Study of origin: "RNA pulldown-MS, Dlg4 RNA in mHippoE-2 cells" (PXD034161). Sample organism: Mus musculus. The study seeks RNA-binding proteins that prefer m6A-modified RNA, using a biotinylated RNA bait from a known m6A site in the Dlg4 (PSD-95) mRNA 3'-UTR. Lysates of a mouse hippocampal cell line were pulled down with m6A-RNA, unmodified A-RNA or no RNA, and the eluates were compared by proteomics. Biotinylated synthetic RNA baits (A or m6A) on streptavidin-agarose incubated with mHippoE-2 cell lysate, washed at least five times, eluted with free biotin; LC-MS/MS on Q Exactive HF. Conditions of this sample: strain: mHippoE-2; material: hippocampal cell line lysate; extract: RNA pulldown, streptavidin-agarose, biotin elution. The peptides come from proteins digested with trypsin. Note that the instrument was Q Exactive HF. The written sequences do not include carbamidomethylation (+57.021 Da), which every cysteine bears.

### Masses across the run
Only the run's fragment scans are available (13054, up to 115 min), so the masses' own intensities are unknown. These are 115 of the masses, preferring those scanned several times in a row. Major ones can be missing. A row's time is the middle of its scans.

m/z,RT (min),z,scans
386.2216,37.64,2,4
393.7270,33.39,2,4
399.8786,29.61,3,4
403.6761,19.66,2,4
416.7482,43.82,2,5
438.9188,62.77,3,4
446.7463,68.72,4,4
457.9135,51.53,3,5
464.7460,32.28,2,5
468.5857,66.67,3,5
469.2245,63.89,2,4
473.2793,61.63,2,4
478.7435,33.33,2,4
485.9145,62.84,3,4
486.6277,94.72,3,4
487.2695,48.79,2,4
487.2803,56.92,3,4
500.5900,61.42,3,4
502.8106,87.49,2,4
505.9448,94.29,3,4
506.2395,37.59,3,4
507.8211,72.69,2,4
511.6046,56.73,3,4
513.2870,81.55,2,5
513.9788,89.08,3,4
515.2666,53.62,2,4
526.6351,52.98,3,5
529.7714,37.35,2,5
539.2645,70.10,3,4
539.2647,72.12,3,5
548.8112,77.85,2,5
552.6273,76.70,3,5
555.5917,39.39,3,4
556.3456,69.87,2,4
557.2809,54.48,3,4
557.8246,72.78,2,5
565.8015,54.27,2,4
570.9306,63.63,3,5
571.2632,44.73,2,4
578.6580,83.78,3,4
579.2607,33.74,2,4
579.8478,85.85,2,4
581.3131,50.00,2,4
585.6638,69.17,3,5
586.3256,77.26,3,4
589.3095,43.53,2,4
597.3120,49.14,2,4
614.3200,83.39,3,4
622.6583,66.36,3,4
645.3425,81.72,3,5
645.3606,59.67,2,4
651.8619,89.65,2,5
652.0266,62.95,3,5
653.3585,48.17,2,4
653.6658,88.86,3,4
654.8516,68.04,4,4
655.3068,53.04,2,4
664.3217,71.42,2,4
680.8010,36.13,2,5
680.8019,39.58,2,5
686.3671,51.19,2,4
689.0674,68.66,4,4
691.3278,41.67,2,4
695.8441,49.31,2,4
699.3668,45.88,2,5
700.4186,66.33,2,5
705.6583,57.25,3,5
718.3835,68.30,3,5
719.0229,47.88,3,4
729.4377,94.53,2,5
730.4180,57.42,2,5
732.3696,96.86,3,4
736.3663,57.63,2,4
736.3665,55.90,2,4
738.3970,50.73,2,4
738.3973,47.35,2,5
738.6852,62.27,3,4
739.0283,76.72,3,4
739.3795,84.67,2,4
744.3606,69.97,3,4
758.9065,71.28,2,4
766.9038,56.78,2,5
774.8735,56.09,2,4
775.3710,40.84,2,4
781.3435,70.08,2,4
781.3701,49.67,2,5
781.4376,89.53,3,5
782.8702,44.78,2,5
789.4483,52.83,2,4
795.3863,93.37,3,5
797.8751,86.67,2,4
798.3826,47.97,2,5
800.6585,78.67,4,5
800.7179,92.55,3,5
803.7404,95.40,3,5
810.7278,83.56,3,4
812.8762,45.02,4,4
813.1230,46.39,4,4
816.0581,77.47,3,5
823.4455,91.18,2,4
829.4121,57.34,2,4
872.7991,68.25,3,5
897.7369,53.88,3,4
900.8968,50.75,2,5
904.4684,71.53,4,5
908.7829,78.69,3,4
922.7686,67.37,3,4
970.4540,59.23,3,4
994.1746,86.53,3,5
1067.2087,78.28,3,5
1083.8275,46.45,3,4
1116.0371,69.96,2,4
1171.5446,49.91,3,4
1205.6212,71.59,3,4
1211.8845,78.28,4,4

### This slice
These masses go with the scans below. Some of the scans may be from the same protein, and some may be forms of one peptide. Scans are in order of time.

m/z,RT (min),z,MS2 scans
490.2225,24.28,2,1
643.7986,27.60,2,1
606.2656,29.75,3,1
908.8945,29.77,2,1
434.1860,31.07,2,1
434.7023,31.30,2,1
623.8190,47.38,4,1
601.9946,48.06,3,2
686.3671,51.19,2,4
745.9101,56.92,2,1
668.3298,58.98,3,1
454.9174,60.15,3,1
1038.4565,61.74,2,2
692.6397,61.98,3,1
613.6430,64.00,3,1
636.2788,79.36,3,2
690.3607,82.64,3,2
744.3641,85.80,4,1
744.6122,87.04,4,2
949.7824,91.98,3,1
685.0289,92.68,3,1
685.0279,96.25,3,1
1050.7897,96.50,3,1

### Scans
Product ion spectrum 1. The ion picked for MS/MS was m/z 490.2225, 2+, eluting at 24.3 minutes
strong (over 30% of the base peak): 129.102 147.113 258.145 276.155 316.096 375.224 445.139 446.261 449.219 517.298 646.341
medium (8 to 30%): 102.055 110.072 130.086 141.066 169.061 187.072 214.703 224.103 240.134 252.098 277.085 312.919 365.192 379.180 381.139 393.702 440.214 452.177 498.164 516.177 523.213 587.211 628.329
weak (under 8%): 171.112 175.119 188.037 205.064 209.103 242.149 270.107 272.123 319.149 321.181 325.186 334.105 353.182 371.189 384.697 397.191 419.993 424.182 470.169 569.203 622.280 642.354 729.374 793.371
Best match: EGM[Oxidation]EAAVEK
Probability: 0.99
Source protein: 5'-3' exoribonuclease 2 (Xrn2, Q9DBR1)
Annotation: b3-H2O (316.096) | y2 (276.155) | y5 (517.298) | y4 (446.261) | y6 (646.341) | y1 (147.113) | y2-H2O (258.145) | b4-H2O (445.139) | y1-H2O (129.102) | y3 (375.224) | b5-H2O (516.177) | y6-H2O (628.329) | y1-NH3 (130.086) | y7-CH4SO(2+) (365.192) | a1 (102.055) | internal M[Oxidation]E (277.085) | b2-H2O (169.061) | b6-H2O (587.211) | b2 (187.072) | b3 (334.105) | internal EAA (272.123) | internal GM[Oxidation] (205.064) | y7(2+) (397.191) | internal AV (171.112) | y7 (793.371) | y7-CH4SO (729.374) | internal AAV (242.149) | internal EAAV (371.189) | b3-CH4SO (270.107)

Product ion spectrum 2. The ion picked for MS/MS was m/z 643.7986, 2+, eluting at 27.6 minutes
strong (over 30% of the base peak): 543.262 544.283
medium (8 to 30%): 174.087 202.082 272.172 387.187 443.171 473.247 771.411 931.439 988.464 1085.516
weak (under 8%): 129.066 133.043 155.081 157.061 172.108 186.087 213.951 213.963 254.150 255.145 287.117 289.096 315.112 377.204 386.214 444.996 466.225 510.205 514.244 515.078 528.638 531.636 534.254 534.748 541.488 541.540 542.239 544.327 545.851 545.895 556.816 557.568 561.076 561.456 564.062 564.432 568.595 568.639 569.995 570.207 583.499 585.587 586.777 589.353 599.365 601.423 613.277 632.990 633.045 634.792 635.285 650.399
Best match: NSPGCQVASNPR
Probability: 0.99
Source protein: 5'-3' exoribonuclease 2 (Xrn2, Q9DBR1)
Annotation: y10(2+) (543.262) | y5 (544.283) | y10 (1085.516) | y9 (988.464) | y7 (771.411) | y2 (272.172) | a2 (174.087) | y4 (473.247) | b2 (202.082) | y8 (931.439) | internal PGCQ (443.171) | internal PGC (315.112) | y11(2+) (586.777) | internal PG (155.081) | internal PGCQV (542.239) | y8(2+) (466.225) | y3 (386.214) | y10-NH3(2+) (534.748) | y10-H2O(2+) (534.254) | internal PGCQVA (613.277) | precursor-H2O(2+) (634.792) | internal CQ (289.096) | precursor-NH3(2+) (635.285) | y2-NH3 (255.145) | imm. C(cam) (133.043) | y7-H2O(2+) (377.204)

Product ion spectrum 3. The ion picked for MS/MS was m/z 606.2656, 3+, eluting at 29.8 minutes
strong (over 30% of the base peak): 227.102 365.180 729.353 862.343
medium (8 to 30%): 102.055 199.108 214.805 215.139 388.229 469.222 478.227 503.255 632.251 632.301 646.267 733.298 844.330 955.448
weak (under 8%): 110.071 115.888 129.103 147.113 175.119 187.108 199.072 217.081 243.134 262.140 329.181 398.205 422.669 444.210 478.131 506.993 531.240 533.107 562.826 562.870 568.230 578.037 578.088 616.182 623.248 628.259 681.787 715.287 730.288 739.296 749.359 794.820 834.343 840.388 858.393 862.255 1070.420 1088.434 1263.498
Best match: KAEDSDSEPEPEDNVR
Probability: 0.99
Source protein: 5'-3' exoribonuclease 2 (Xrn2, Q9DBR1)
Annotation: y6 (729.353) | y6(2+) (365.180) | b8 (862.343) | internal EP (227.102) | internal EP-CO (199.108) | imm. E (102.055) | y8 (955.448) | y8(2+) (478.227) | y5 (632.301) | b7 (733.298) | y4 (503.255) | b8-H2O (844.330) | y3 (388.229) | y8-H2O(2+) (469.222) | b6 (646.267) | b10 (1088.434) | internal SE-H2O (199.072) | b13(2+) (715.287) | y7 (858.393) | y1 (175.119) | b4 (444.210) | a8 (834.343) | y7-H2O (840.388) | b5 (531.240) | b6-H2O (628.259) | b8-H2O(2+) (422.669) | internal SE (217.081) | b3 (329.181) | b10-H2O (1070.420)

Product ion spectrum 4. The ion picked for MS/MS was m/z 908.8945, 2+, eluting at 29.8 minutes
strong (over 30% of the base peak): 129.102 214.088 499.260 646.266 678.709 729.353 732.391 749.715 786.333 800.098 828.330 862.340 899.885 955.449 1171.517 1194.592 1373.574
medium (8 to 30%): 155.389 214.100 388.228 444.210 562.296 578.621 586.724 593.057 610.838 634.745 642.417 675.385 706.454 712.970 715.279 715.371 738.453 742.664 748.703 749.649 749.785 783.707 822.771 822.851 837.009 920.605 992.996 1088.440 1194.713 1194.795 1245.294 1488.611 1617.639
Same neutral mass as scan 3, in a different charge state and at about the same time. Recurring here: scan 3's b4, b6, b8, b10, b13(2+), y3, y6 and y8.
Best match: KAEDSDSEPEPEDNVR
Probability: 0.90
Source protein: 5'-3' exoribonuclease 2 (Xrn2, Q9DBR1)
Annotation: y8 (955.449) | y10 (1171.517) | precursor-H2O(2+) (899.885) | b8 (862.340) | b6 (646.266) | y12 (1373.574) | y6 (729.353) | y3 (388.228) | b13(2+) (715.279) | b4 (444.210) | b10 (1088.440) | y14 (1617.639) | y13 (1488.611)

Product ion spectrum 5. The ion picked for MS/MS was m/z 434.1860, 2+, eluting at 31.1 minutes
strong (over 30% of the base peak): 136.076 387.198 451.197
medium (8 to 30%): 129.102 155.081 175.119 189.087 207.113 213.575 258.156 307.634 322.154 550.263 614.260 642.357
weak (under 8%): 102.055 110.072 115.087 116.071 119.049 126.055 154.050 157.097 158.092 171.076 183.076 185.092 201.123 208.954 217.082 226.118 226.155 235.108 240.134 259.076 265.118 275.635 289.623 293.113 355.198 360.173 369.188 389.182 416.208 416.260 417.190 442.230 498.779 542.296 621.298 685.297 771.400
Best match: [Gln->pyro-Glu]-QAAYEM[Oxidation]R
Probability: 0.99
Source protein: 5'-3' exoribonuclease 2 (Xrn2, Q9DBR1)
Annotation: imm. Y (136.076) | y3 (451.197) | y3-CH4SO (387.198) | y4-CH4SO (550.263) | internal AY-CO (207.113) | y2 (322.154) | y4 (614.260) | y4(2+) (307.634) | y1 (175.119) | y2-CH4SO (258.156) | a2 (155.081) | y5-CH4SO (621.298) | b2 (183.076) | y5 (685.297) | internal AY (235.108) | internal YE-CO (265.118) | a3 (226.118) | internal YE (293.113) | imm. E (102.055) | y4-CH4SO(2+) (275.635) | y1-NH3 (158.092)

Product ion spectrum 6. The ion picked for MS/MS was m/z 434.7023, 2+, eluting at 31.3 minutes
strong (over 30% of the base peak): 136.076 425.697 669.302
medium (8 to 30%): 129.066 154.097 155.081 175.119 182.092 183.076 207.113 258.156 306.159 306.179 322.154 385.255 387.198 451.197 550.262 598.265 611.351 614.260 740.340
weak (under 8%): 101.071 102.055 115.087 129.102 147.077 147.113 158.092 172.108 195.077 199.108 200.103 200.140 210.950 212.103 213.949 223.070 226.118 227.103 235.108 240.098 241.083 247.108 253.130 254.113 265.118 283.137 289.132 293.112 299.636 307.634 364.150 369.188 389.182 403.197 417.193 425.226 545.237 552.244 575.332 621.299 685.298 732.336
Best match: QAAYEMR
Probability: 0.99
Source protein: 5'-3' exoribonuclease 2 (Xrn2, Q9DBR1)
Annotation: imm. Y (136.076) | precursor-H2O(2+) (425.697) | y5 (669.302) | y2 (306.159) | y4 (598.265) | y1 (175.119) | internal AY-CO (207.113) | b2-H2O (182.092) | b2-NH3 (183.076) | y6 (740.340) | a2 (172.108) | imm. E (102.055) | b5-H2O (545.237) | y3-H2O (417.193) | internal YE (293.112) | a1 (101.071) | y1-NH3 (158.092) | internal AY (235.108) | y2-NH3 (289.132) | b3-H2O (253.130) | y4(2+) (299.636) | b2 (200.103) | internal YE-CO (265.118) | b3-NH3 (254.113) | internal AYE (364.150)

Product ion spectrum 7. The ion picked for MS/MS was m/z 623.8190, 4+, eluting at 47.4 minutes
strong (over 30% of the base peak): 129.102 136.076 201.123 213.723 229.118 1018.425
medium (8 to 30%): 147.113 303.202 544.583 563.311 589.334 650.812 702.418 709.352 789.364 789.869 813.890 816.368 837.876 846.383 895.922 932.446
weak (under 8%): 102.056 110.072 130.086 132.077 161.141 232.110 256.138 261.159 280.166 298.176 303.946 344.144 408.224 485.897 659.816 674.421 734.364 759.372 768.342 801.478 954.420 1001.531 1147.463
Best match: KYPSIIVNCVEEKPKECN[Deamidated]GVK
Probability: 0.95
Source protein: 5'-3' exoribonuclease 2 (Xrn2, Q9DBR1)
Annotation: y1-H2O (129.102) | imm. Y (136.076) | b6 (702.418) | y14(2+) (846.383) | y13(2+) isotope (789.869) | b5 (589.334) | y8 (932.446) | y15(2+) (895.922) | y13(2+) (789.364) | y12(2+) (709.352) | y1 (147.113) | y11-H2O(2+) (650.812) | y3 (303.202) | y14-NH3(2+) (837.876) | y11(2+) (659.816) | imm. E (102.056) | internal PSI (298.176) | b7 (801.478) | a6 (674.421) | y19(3+) (734.364) | y1-NH3 (130.086) | internal PSI-H2O (280.166)

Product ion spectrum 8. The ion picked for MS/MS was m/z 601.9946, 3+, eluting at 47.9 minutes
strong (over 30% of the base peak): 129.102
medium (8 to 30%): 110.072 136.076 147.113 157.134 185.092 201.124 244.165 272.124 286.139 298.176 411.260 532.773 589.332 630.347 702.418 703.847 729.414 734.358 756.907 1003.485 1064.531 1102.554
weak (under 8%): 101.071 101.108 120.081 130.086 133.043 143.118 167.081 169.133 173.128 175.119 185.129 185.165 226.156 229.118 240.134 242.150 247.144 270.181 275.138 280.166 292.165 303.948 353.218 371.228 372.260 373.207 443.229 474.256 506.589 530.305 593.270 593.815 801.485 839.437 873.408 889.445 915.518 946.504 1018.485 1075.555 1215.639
Against scan 7, this peptide measures about 688.28 Da lighter. The peaks in common include that scan's b5, b6, b7 and y1. Moved by the same mass: scan 7's y8 to 244.165 (y2 here).
Best match: KYPSIIVNCVEEKPK
Probability: 0.99
Source protein: 5'-3' exoribonuclease 2 (Xrn2, Q9DBR1)
Annotation: y1-H2O (129.102) | y13(2+) (756.907) | y5 (630.347) | internal PSI (298.176) | y1 (147.113) | y6 (729.414) | y2 (244.165) | internal PSII (411.260) | b6 (702.418) | y8 (1003.485) | imm. Y (136.076) | y9 (1102.554) | b5 (589.332) | y10 (1215.639) | y1-NH3 (130.086) | imm. C(cam) (133.043) | b7 (801.485) | y3 (372.260) | b9 (1075.555) | b2 (292.165) | y2-H2O (226.156) | y7 (889.445) | b2-NH3 (275.138) | y4-H2O(2+) (242.150) | internal PSI-H2O (280.166) | a1 (101.108)
Looks chimeric with: IDGIAEAAPQHLDTPEK (3+), giving b2 (229.118) | b3 (286.139) | y3 (373.207) | y4 (474.256) | y9 (1064.531)

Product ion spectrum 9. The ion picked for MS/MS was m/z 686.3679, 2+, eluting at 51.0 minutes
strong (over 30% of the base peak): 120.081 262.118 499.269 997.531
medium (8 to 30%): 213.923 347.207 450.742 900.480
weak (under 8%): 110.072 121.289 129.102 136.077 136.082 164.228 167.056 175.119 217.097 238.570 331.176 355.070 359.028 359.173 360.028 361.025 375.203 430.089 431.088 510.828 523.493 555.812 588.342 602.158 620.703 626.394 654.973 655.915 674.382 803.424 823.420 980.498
Best match: GGFLPPEEIKER
Probability: 0.99
Source protein: 5'-3' exoribonuclease 2 (Xrn2, Q9DBR1)
Annotation: y8(2+) (499.269) | y8 (997.531) | b3 (262.118) | imm. F (120.081) | y7 (900.480) | y7(2+) (450.742) | a4 (347.207) | b4 (375.203) | y9(2+) (555.812) | y6 (803.424) | y5 (674.382) | y1 (175.119) | y8-NH3 (980.498)

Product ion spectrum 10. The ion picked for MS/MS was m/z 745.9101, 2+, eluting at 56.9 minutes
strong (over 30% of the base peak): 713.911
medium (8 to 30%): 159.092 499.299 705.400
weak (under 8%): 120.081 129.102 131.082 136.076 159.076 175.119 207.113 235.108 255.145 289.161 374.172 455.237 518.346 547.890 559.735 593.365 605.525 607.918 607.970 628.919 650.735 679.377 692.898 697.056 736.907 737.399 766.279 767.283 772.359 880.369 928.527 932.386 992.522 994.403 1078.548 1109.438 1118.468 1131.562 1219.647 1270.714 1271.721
Best match: RLLYM[Oxidation]AIDGVAPR
Probability: 0.90
Source protein: 5'-3' exoribonuclease 2 (Xrn2, Q9DBR1)
Annotation: precursor-CH4SO(2+) (713.911) | y5 (499.299) | precursor-NH3(2+) (737.399) | b8-CH4SO (928.527) | y2-NH3 (255.145) | b8 (992.522) | precursor-H2O(2+) (736.907) | b11 (1219.647) | y1 (175.119) | imm. Y (136.076) | y12-CH4SO isotope (1271.721) | y12-CH4SO (1270.714)

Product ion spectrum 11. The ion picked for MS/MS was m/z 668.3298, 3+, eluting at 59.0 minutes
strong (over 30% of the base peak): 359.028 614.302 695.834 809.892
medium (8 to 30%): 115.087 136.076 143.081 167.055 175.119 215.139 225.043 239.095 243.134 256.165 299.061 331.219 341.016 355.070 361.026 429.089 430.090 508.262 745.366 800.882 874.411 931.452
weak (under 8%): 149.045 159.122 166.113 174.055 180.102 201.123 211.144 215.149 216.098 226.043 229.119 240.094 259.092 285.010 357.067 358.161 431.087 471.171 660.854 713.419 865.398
Best match: AALEEVYPDLTPEEN[Deamidated]RR
Probability: 0.98
Source protein: 5'-3' exoribonuclease 2 (Xrn2, Q9DBR1)
Annotation: y10(2+) (614.302) | y13(2+) (809.892) | y11(2+) (695.834) | y14(2+) (874.411) | y12(2+) (745.366) | y8(2+) (508.262) | internal LE (243.134) | imm. Y (136.076) | y2 (331.219) | internal LT (215.139) | b2 (143.081) | y1 (175.119) | a2 (115.087) | b3 (256.165) | y13-H2O(2+) (800.882) | y14-H2O(2+) (865.398) | internal EV-CO (201.123) | internal EE (259.092) | y2(2+) (166.113) | internal EEV (358.161) | internal PEEN[Deamidated] (471.171) | internal EV (229.119)

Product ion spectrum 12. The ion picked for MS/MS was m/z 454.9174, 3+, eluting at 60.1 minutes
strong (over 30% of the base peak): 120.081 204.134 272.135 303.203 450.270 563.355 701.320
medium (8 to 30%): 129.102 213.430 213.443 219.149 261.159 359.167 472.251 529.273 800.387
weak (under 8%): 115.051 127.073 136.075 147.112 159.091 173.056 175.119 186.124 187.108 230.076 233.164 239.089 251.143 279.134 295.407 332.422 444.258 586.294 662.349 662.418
Best match: RN[Deamidated]SLGGDVLFVGK
Probability: 0.99
Source protein: 5'-3' exoribonuclease 2 (Xrn2, Q9DBR1)
Annotation: b7 (701.320) | y2 (204.134) | y5 (563.355) | imm. F (120.081) | y4 (450.270) | y3 (303.203) | b2 (272.135) | b3 (359.167) | y1-H2O (129.102) | b4 (472.251) | internal LF (261.159) | b5 (529.273) | b8 (800.387) | y1 (147.112) | b6 (586.294) | y2-NH3 (187.108) | internal GGD (230.076) | y2-H2O (186.124) | y6 (662.418) | internal GG (115.051) | a4 (444.258) | internal LF-CO (233.164) | internal GD (173.056)

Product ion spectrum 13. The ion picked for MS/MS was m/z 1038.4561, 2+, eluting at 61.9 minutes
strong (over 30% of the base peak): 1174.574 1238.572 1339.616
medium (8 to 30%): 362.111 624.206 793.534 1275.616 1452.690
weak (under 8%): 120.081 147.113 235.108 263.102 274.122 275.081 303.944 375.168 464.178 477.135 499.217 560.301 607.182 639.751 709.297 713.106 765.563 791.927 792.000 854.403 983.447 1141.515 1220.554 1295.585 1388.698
Best match: FDSNCITPGTEFM[Oxidation]DNLAK
Probability: 0.99
Source protein: 5'-3' exoribonuclease 2 (Xrn2, Q9DBR1)
Annotation: y11 (1238.572) | y11-CH4SO (1174.574) | y12 (1339.616) | y12-CH4SO (1275.616) | b5 (624.206) | internal SNC (362.111) | y13 (1452.690) | y7 (854.403) | y10 (1141.515) | b2 (263.102) | y1 (147.113) | b4 (464.178) | imm. F (120.081) | y8 (983.447) | internal DSNC (477.135) | y11-H2O (1220.554) | y13-CH4SO (1388.698) | internal NC (275.081) | b5-NH3 (607.182) | internal CIT (375.168) | y5 (560.301) | internal CI (274.122) | a2 (235.108)

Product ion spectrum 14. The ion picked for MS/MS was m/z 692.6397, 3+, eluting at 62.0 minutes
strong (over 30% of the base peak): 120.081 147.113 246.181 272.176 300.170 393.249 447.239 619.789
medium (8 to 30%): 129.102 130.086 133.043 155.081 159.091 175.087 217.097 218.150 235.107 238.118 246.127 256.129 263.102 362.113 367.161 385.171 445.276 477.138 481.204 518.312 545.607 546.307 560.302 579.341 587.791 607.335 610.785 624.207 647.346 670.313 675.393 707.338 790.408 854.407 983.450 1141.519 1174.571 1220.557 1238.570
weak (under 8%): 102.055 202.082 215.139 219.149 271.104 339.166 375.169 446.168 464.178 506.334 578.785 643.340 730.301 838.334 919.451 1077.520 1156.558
Same neutral mass as scan 13, in a different charge state and at about the same time. The peaks in common include scan 13's b4, b5, y1, y5, y7, y8, y10 and y11.
Best match: FDSNCITPGTEFM[Oxidation]DNLAK
Probability: 0.99
Source protein: 5'-3' exoribonuclease 2 (Xrn2, Q9DBR1)
Annotation: imm. F (120.081) | y11(2+) (619.789) | y1 (147.113) | y7 (854.407) | y11-H2O(2+) (610.785) | b2 (263.102) | y1-H2O (129.102) | y11 (1238.570) | b5 (624.207) | y2 (218.150) | a2 (235.107) | y6 (707.338) | y1-NH3 (130.086) | y7-CH4SO (790.408) | internal TPG (256.129) | y11-CH4SO (1174.571) | internal TPG-H2O (238.118) | y12(2+) (670.313) | y8 (983.450) | y5 (560.302) | y11-H2O (1220.557) | internal PGTE (385.171) | y10 (1141.519) | internal SNC (362.113) | y4 (445.276) | y11-CH4SO(2+) (587.791) | internal DSNC (477.138) | imm. C(cam) (133.043) | y6-CH4SO (643.340) | b4 (464.178) | internal CIT (375.169) | imm. E (102.055) | b7 (838.334) | b4-H2O (446.168) | y8-CH4SO (919.451) | y10-CH4SO (1077.520)

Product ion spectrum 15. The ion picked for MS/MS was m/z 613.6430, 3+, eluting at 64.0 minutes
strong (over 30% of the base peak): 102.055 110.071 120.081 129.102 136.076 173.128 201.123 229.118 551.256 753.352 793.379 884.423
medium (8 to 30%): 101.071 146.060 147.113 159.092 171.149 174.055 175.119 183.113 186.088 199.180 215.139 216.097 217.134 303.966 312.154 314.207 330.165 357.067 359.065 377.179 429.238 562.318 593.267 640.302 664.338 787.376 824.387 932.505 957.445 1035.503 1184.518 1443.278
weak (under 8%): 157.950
Best match: N[Deamidated]LTVILSDASAPGEGEHK
Probability: 0.90
Source protein: 5'-3' exoribonuclease 2 (Xrn2, Q9DBR1)
Annotation: a2 (201.123) | y7 (753.352) | imm. E (102.055) | b2 (229.118) | y1-H2O (129.102) | imm. H (110.071) | y13-H2O(2+) (640.302) | b3-H2O (312.154) | y12 (1184.518) | y7(2+) (377.179) | b3 (330.165) | internal LTV (314.207) | y8 (824.387) | b4 (429.238) | y1 (147.113)

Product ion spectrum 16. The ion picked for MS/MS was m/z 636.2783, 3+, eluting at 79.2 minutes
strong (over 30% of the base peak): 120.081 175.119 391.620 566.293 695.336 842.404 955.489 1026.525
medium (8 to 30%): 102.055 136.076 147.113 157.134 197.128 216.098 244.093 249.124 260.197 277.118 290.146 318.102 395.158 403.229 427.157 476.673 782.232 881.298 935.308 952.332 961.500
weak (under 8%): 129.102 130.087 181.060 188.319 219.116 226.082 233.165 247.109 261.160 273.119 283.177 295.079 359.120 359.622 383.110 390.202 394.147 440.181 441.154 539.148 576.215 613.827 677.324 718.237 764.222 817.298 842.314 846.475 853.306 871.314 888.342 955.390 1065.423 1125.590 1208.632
Best match: NEDEM[Oxidation]M[Oxidation]VAIFEYIDR
Probability: 0.99
Source protein: 5'-3' exoribonuclease 2 (Xrn2, Q9DBR1)
Annotation: y6 (842.404) | imm. F (120.081) | y4 (566.293) | y7 (955.489) | y5 (695.336) | y1 (175.119) | y8 (1026.525) | b6 (782.232) | internal FE (277.118) | imm. Y (136.076) | a2 (216.098) | y3 (403.229) | b2 (244.093) | internal FE-CO (249.124) | b7 (881.298) | y2 (290.146) | b8 (952.332) | imm. E (102.055) | b8-NH3 (935.308) | internal FEY (440.181) | y5-H2O (677.324) | internal DEM[Oxidation]M[Oxidation] (539.148) | internal IF-CO (233.165) | b2-H2O (226.082) | b8-CH4SO (888.342) | y9 (1125.590) | y2-NH3 (273.119) | a7 (853.306) | internal M[Oxidation]V-CO (219.116) | b7-CH4SO (817.298) | internal IFE (390.202) | internal IF (261.160) | b6-H2O (764.222) | internal M[Oxidation]M[Oxidation] (295.079) | b6-CH4SO (718.237) | y10-CH4SO (1208.632) | internal M[Oxidation]M[Oxidation]V (394.147) | b9 (1065.423) | b3 (359.120) | internal M[Oxidation]V (247.109)

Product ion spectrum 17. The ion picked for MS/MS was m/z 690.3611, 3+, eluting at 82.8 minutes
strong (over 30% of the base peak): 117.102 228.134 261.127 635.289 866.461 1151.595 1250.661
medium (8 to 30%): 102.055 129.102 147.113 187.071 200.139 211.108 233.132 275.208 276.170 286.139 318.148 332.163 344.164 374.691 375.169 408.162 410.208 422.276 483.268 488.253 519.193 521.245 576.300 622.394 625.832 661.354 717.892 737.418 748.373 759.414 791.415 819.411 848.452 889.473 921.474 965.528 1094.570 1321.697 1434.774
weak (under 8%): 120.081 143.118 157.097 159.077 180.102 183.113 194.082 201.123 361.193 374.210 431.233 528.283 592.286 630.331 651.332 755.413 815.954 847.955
Best match: VQM[Oxidation]IM[Oxidation]LAVGEVEDSIFKK
Probability: 0.99
Source protein: 5'-3' exoribonuclease 2 (Xrn2, Q9DBR1)
Annotation: y10 (1151.595) | b2 (228.134) | y7 (866.461) | y11 (1250.661) | b5 (635.289) | internal M[Oxidation]I (261.127) | b2-NH3 (211.108) | y8 (965.528) | y6 (737.418) | y3 (422.276) | y10(2+) (576.300) | b6 (748.373) | y1-H2O (129.102) | internal M[Oxidation]I-CO (233.132) | y5 (622.394) | b3 (375.169) | b7 (819.411) | y16(2+) (921.474) | y16-CH4SO(2+) (889.473) | internal GE (187.071) | imm. E (102.055) | y14(2+) (791.415) | y12 (1321.697) | internal M[Oxidation]IM[Oxidation] (408.162) | internal FK (276.170) | y8(2+) (483.268) | y1 (147.113) | internal VGE (286.139) | y2 (275.208) | internal M[Oxidation]IM[Oxidation]L (521.245) | b4 (488.253) | y13 (1434.774) | y9 (1094.570) | y7-H2O (848.452) | internal M[Oxidation]LA (332.163) | y11(2+) (625.832) | y12(2+) (661.354) | y13(2+) (717.892) | y14-CH4SO(2+) (759.414) | a2 (200.139) | internal M[Oxidation]LAV (431.233) | b7-CH4SO (755.413) | internal GE-CO (159.077) | internal SI-H2O (183.113) | y15(2+) (847.955) | imm. F (120.081) | internal IM[Oxidation]L (374.210) | internal VG (157.097) | y15-CH4SO(2+) (815.954) | internal SI (201.123)

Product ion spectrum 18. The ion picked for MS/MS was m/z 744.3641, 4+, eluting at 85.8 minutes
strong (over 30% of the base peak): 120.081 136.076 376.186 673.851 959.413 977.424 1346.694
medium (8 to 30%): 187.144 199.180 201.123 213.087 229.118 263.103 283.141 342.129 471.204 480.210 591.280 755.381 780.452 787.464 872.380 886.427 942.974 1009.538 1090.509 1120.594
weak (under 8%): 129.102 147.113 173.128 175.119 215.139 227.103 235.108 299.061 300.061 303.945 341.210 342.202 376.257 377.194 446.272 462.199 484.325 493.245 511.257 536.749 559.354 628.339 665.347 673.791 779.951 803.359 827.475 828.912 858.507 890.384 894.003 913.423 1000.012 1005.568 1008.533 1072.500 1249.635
Best match: KLM[Oxidation]SDPDSSIIDFYPEDFAIDLNGKK
Probability: 0.99
Source protein: 5'-3' exoribonuclease 2 (Xrn2, Q9DBR1)
Annotation: y12(2+) (673.851) | y12 (1346.694) | imm. Y (136.076) | b9-H2O (959.413) | b9 (977.424) | imm. F (120.081) | internal IDF (376.186) | y13(2+) (755.381) | b5 (591.280) | b10 (1090.509) | internal DF (263.103) | y16(2+) (942.974) | y15(2+) (886.427) | internal PED (342.129) | internal ID (229.118) | b9-H2O(2+) (480.210) | b8-H2O (872.380) | internal DP (213.087) | internal SI (201.123) | y10 (1120.594) | y7 (787.464) | y9 (1005.568) | y1-H2O (129.102) | b7 (803.359) | y14(2+) (828.912) | y5 (559.354) | y4 (446.272) | b9-CH4SO (913.423) | b8 (890.384) | internal DF-CO (235.108) | internal SI-CO (173.128) | internal PE (227.103) | y8 (858.507) | y11 (1249.635) | b10-H2O(2+) (536.749) | b10-H2O (1072.500) | y12-NH3(2+) (665.347) | internal IID (342.202) | y1 (147.113)

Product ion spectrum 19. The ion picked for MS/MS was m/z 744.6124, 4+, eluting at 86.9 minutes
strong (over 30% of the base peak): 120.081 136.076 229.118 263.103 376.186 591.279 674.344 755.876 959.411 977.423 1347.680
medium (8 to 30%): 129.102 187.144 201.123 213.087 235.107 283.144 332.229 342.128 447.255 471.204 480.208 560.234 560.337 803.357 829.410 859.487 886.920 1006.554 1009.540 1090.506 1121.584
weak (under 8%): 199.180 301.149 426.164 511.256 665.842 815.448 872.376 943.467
Against scan 18, this peptide measures about 0.99 Da heavier. The peaks in common include scan 18's b5, b7, b9 and b10. Shifted by that mass: that scan's y4 to 447.255, y5 to 560.337, y8 to 859.487, y9 to 1006.554, y10 to 1121.584.
Best match: KLM[Oxidation]SDPDSSIIDFYPEDFAIDLN[Deamidated]GKK
Probability: 0.99
Source protein: 5'-3' exoribonuclease 2 (Xrn2, Q9DBR1)
Annotation: y12(2+) (674.344) | y12 (1347.680) | imm. F (120.081) | b9 (977.423) | imm. Y (136.076) | b9-H2O (959.411) | internal IDF (376.186) | y13(2+) (755.876) | b5 (591.279) | internal DF (263.103) | internal ID (229.118) | b10 (1090.506) | internal SI (201.123) | y4 (447.255) | internal DF-CO (235.107) | y5 (560.337) | b7 (803.357) | y15(2+) (886.920) | y1-H2O (129.102) | internal DP (213.087) | b9-H2O(2+) (480.208) | y3 (332.229) | y9 (1006.554) | y8 (859.487) | internal PEDFA (560.234) | internal PED (342.128) | y14(2+) (829.410) | y10 (1121.584) | internal DFY (426.164) | b8-H2O (872.376) | y16(2+) (943.467) | internal N[Deamidated]GK (301.149)

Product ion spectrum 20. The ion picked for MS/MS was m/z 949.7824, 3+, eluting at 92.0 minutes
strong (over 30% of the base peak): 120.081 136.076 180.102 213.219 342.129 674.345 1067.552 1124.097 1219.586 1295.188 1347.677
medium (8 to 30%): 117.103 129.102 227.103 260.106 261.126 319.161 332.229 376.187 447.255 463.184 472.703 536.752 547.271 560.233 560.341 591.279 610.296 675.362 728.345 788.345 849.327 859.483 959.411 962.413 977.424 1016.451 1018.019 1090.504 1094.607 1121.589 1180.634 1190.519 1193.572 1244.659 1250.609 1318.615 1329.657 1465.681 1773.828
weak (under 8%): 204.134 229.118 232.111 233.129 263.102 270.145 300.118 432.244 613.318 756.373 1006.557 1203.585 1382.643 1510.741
Relative to scan 19, this peptide measures about 128.10 Da lighter. Recurring here: that scan's y3, y4, y5, y8, y9, y10, y12 and y12(2+). Moved by the same mass: that scan's b5 to 463.184 (b4 here), b9 to 849.327 (b8 here), b10 to 962.413 (b9 here).
Best match: LM[Oxidation]SDPDSSIIDFYPEDFAIDLN[Deamidated]GKK
Probability: 0.95
Source protein: 5'-3' exoribonuclease 2 (Xrn2, Q9DBR1)
Annotation: imm. F (120.081) | y12 (1347.677) | imm. Y (136.076) | y12(2+) (674.345) | internal PED (342.129) | b2 (261.126) | y5 (560.341) | b11 (1190.519) | b9 (962.413) | y4 (447.255) | b8 (849.327) | b5 (560.233) | b4 (463.184) | y6 (675.362) | y3 (332.229) | y1-H2O (129.102) | internal IDF (376.187) | y11 (1250.609) | y12-H2O (1329.657) | y8 (859.483) | internal PE (227.103) | y10 (1121.589) | y9 (1006.557) | internal DF (263.102) | y13 (1510.741) | internal ID (229.118) | a2 (233.129) | internal PDSSII (613.318) | internal SDP (300.118)

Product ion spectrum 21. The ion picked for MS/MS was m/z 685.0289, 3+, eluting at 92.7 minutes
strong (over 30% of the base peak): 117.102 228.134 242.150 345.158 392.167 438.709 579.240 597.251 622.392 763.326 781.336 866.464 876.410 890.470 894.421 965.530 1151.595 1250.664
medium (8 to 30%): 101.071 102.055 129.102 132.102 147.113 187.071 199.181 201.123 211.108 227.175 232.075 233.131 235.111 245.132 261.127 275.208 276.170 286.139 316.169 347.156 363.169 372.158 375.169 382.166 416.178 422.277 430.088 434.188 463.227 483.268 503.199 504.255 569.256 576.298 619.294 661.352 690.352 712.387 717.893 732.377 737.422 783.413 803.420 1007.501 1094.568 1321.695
Against scan 17, the neutral mass is about 16.00 Da lighter. The peaks in common include that scan's y8(2+), y9, y10, y10(2+), y11, y12, y12(2+) and y13(2+). Shifted by that mass, divided by the ion's charge: that scan's b5 to 619.294, b6 to 732.377, b7 to 803.420, y14(2+) to 783.413.
Best match: VQM[Oxidation]IMLAVGEVEDSIFKK
Probability: 0.98
Source protein: 5'-3' exoribonuclease 2 (Xrn2, Q9DBR1)
Annotation: y10 (1151.595) | b2 (228.134) | y7 (866.464) | internal M[Oxidation]IM (392.167) | y8 (965.530) | y11 (1250.664) | y5 (622.392) | b7 (803.420) | b2-NH3 (211.108) | y10(2+) (576.298) | y12 (1321.695) | y6 (737.422) | b3 (375.169) | y1-H2O (129.102) | y3 (422.277) | y9 (1094.568) | imm. Q (101.071) | y14(2+) (783.413) | y12(2+) (661.352) | internal VGE (286.139) | b5 (619.294) | internal MLA (316.169) | y2 (275.208) | y8(2+) (483.268) | b6 (732.377) | y13(2+) (717.893) | imm. E (102.055) | y1 (147.113)

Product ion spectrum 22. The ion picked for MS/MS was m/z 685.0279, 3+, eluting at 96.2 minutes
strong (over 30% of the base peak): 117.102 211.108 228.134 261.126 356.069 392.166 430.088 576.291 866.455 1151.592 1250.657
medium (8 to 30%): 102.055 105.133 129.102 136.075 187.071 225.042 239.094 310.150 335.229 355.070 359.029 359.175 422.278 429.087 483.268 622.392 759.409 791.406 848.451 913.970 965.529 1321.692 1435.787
The same precursor as scan 21, but 4 min later. A modification may sit on another residue here, which would move the fragments between the two sites. The peaks in common include scan 21's y5, y7, y8, y8(2+), y10, y10(2+), y11 and y12.
Best match: VQMIM[Oxidation]LAVGEVEDSIFKK
Probability: 0.98
Source protein: 5'-3' exoribonuclease 2 (Xrn2, Q9DBR1)
Annotation: b2 (228.134) | y10 (1151.592) | b2-NH3 (211.108) | y11 (1250.657) | internal MIM[Oxidation] (392.166) | y7 (866.455) | internal IM[Oxidation] (261.126) | y10(2+) (576.291) | y8 (965.529) | y12 (1321.692) | y8(2+) (483.268) | y3 (422.278) | internal GE (187.071) | y1-H2O (129.102) | imm. E (102.055) | y7-H2O (848.451) | y14-CH4SO(2+) (759.409) | y14(2+) (791.406) | b3 (359.175) | y5 (622.392)

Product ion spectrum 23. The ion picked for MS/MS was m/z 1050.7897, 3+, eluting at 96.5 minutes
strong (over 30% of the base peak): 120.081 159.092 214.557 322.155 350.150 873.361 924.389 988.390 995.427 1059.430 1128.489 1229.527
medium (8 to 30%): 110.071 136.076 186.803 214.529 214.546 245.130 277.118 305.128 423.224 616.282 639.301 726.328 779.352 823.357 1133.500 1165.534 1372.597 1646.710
Best match: WYYPFHYAPFASDFEGIADM[Oxidation]SSEFEK
Probability: 0.90
Source protein: 5'-3' exoribonuclease 2 (Xrn2, Q9DBR1)
Annotation: y9 (1059.430) | imm. F (120.081) | y9-CH4SO (995.427) | a2 (322.155) | y8 (988.390) | b2 (350.150) | y11 (1229.527) | b8 (1128.489) | y8-CH4SO (924.389) | y7 (873.361) | imm. W (159.092) | y11-CH4SO (1165.534) | y3 (423.224) | imm. Y (136.076) | internal PFHYA (616.282) | b13(2+) (823.357) | imm. H (110.071) | b10 (1372.597) | internal FE (277.118) | y6 (726.328) | y5 (639.301) | internal PF (245.130)

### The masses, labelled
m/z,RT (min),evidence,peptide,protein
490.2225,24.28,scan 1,EGM[Oxidation]EAAVEK,Xrn2
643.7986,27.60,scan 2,NSPGCQVASNPR,Xrn2
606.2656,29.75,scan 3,KAEDSDSEPEPEDNVR,Xrn2
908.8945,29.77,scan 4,KAEDSDSEPEPEDNVR,Xrn2
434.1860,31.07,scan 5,[Gln->pyro-Glu]-QAAYEM[Oxidation]R,Xrn2
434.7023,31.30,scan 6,QAAYEMR,Xrn2
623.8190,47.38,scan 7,KYPSIIVNCVEEKPKECN[Deamidated]GVK,Xrn2
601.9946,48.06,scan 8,KYPSIIVNCVEEKPK,Xrn2
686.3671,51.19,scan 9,GGFLPPEEIKER,Xrn2
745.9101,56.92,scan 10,RLLYM[Oxidation]AIDGVAPR,Xrn2
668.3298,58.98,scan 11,AALEEVYPDLTPEEN[Deamidated]RR,Xrn2
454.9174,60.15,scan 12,RN[Deamidated]SLGGDVLFVGK,Xrn2
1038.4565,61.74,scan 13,FDSNCITPGTEFM[Oxidation]DNLAK,Xrn2
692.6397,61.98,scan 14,FDSNCITPGTEFM[Oxidation]DNLAK,Xrn2
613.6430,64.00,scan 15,N[Deamidated]LTVILSDASAPGEGEHK,Xrn2
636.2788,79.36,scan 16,NEDEM[Oxidation]M[Oxidation]VAIFEYIDR,Xrn2
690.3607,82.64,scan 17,VQM[Oxidation]IM[Oxidation]LAVGEVEDSIFKK,Xrn2
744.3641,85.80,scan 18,KLM[Oxidation]SDPDSSIIDFYPEDFAIDLNGKK,Xrn2
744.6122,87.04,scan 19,KLM[Oxidation]SDPDSSIIDFYPEDFAIDLN[Deamidated]GKK,Xrn2
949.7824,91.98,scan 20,LM[Oxidation]SDPDSSIIDFYPEDFAIDLN[Deamidated]GKK,Xrn2
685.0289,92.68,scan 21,VQM[Oxidation]IMLAVGEVEDSIFKK,Xrn2
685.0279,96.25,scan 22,VQMIM[Oxidation]LAVGEVEDSIFKK,Xrn2
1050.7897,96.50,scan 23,WYYPFHYAPFASDFEGIADM[Oxidation]SSEFEK,Xrn2

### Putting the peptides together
- Scans 1, 2, 3, 4, 5, 6, 7, 8, 9, 10, 11, 12, 13, 14, 15, 16, 17, 18, 19, 20, 21, 22 and 23: 17 peptides of 5'-3' exoribonuclease 2 (Xrn2, Q9DBR1). These scans cover residues 13-33, 73-87, 96-108, 124-132, 143-172, 190-207, 389-406, 447-465, 495-510, 562-587, 616-641 and 660-688 of its 951 residues.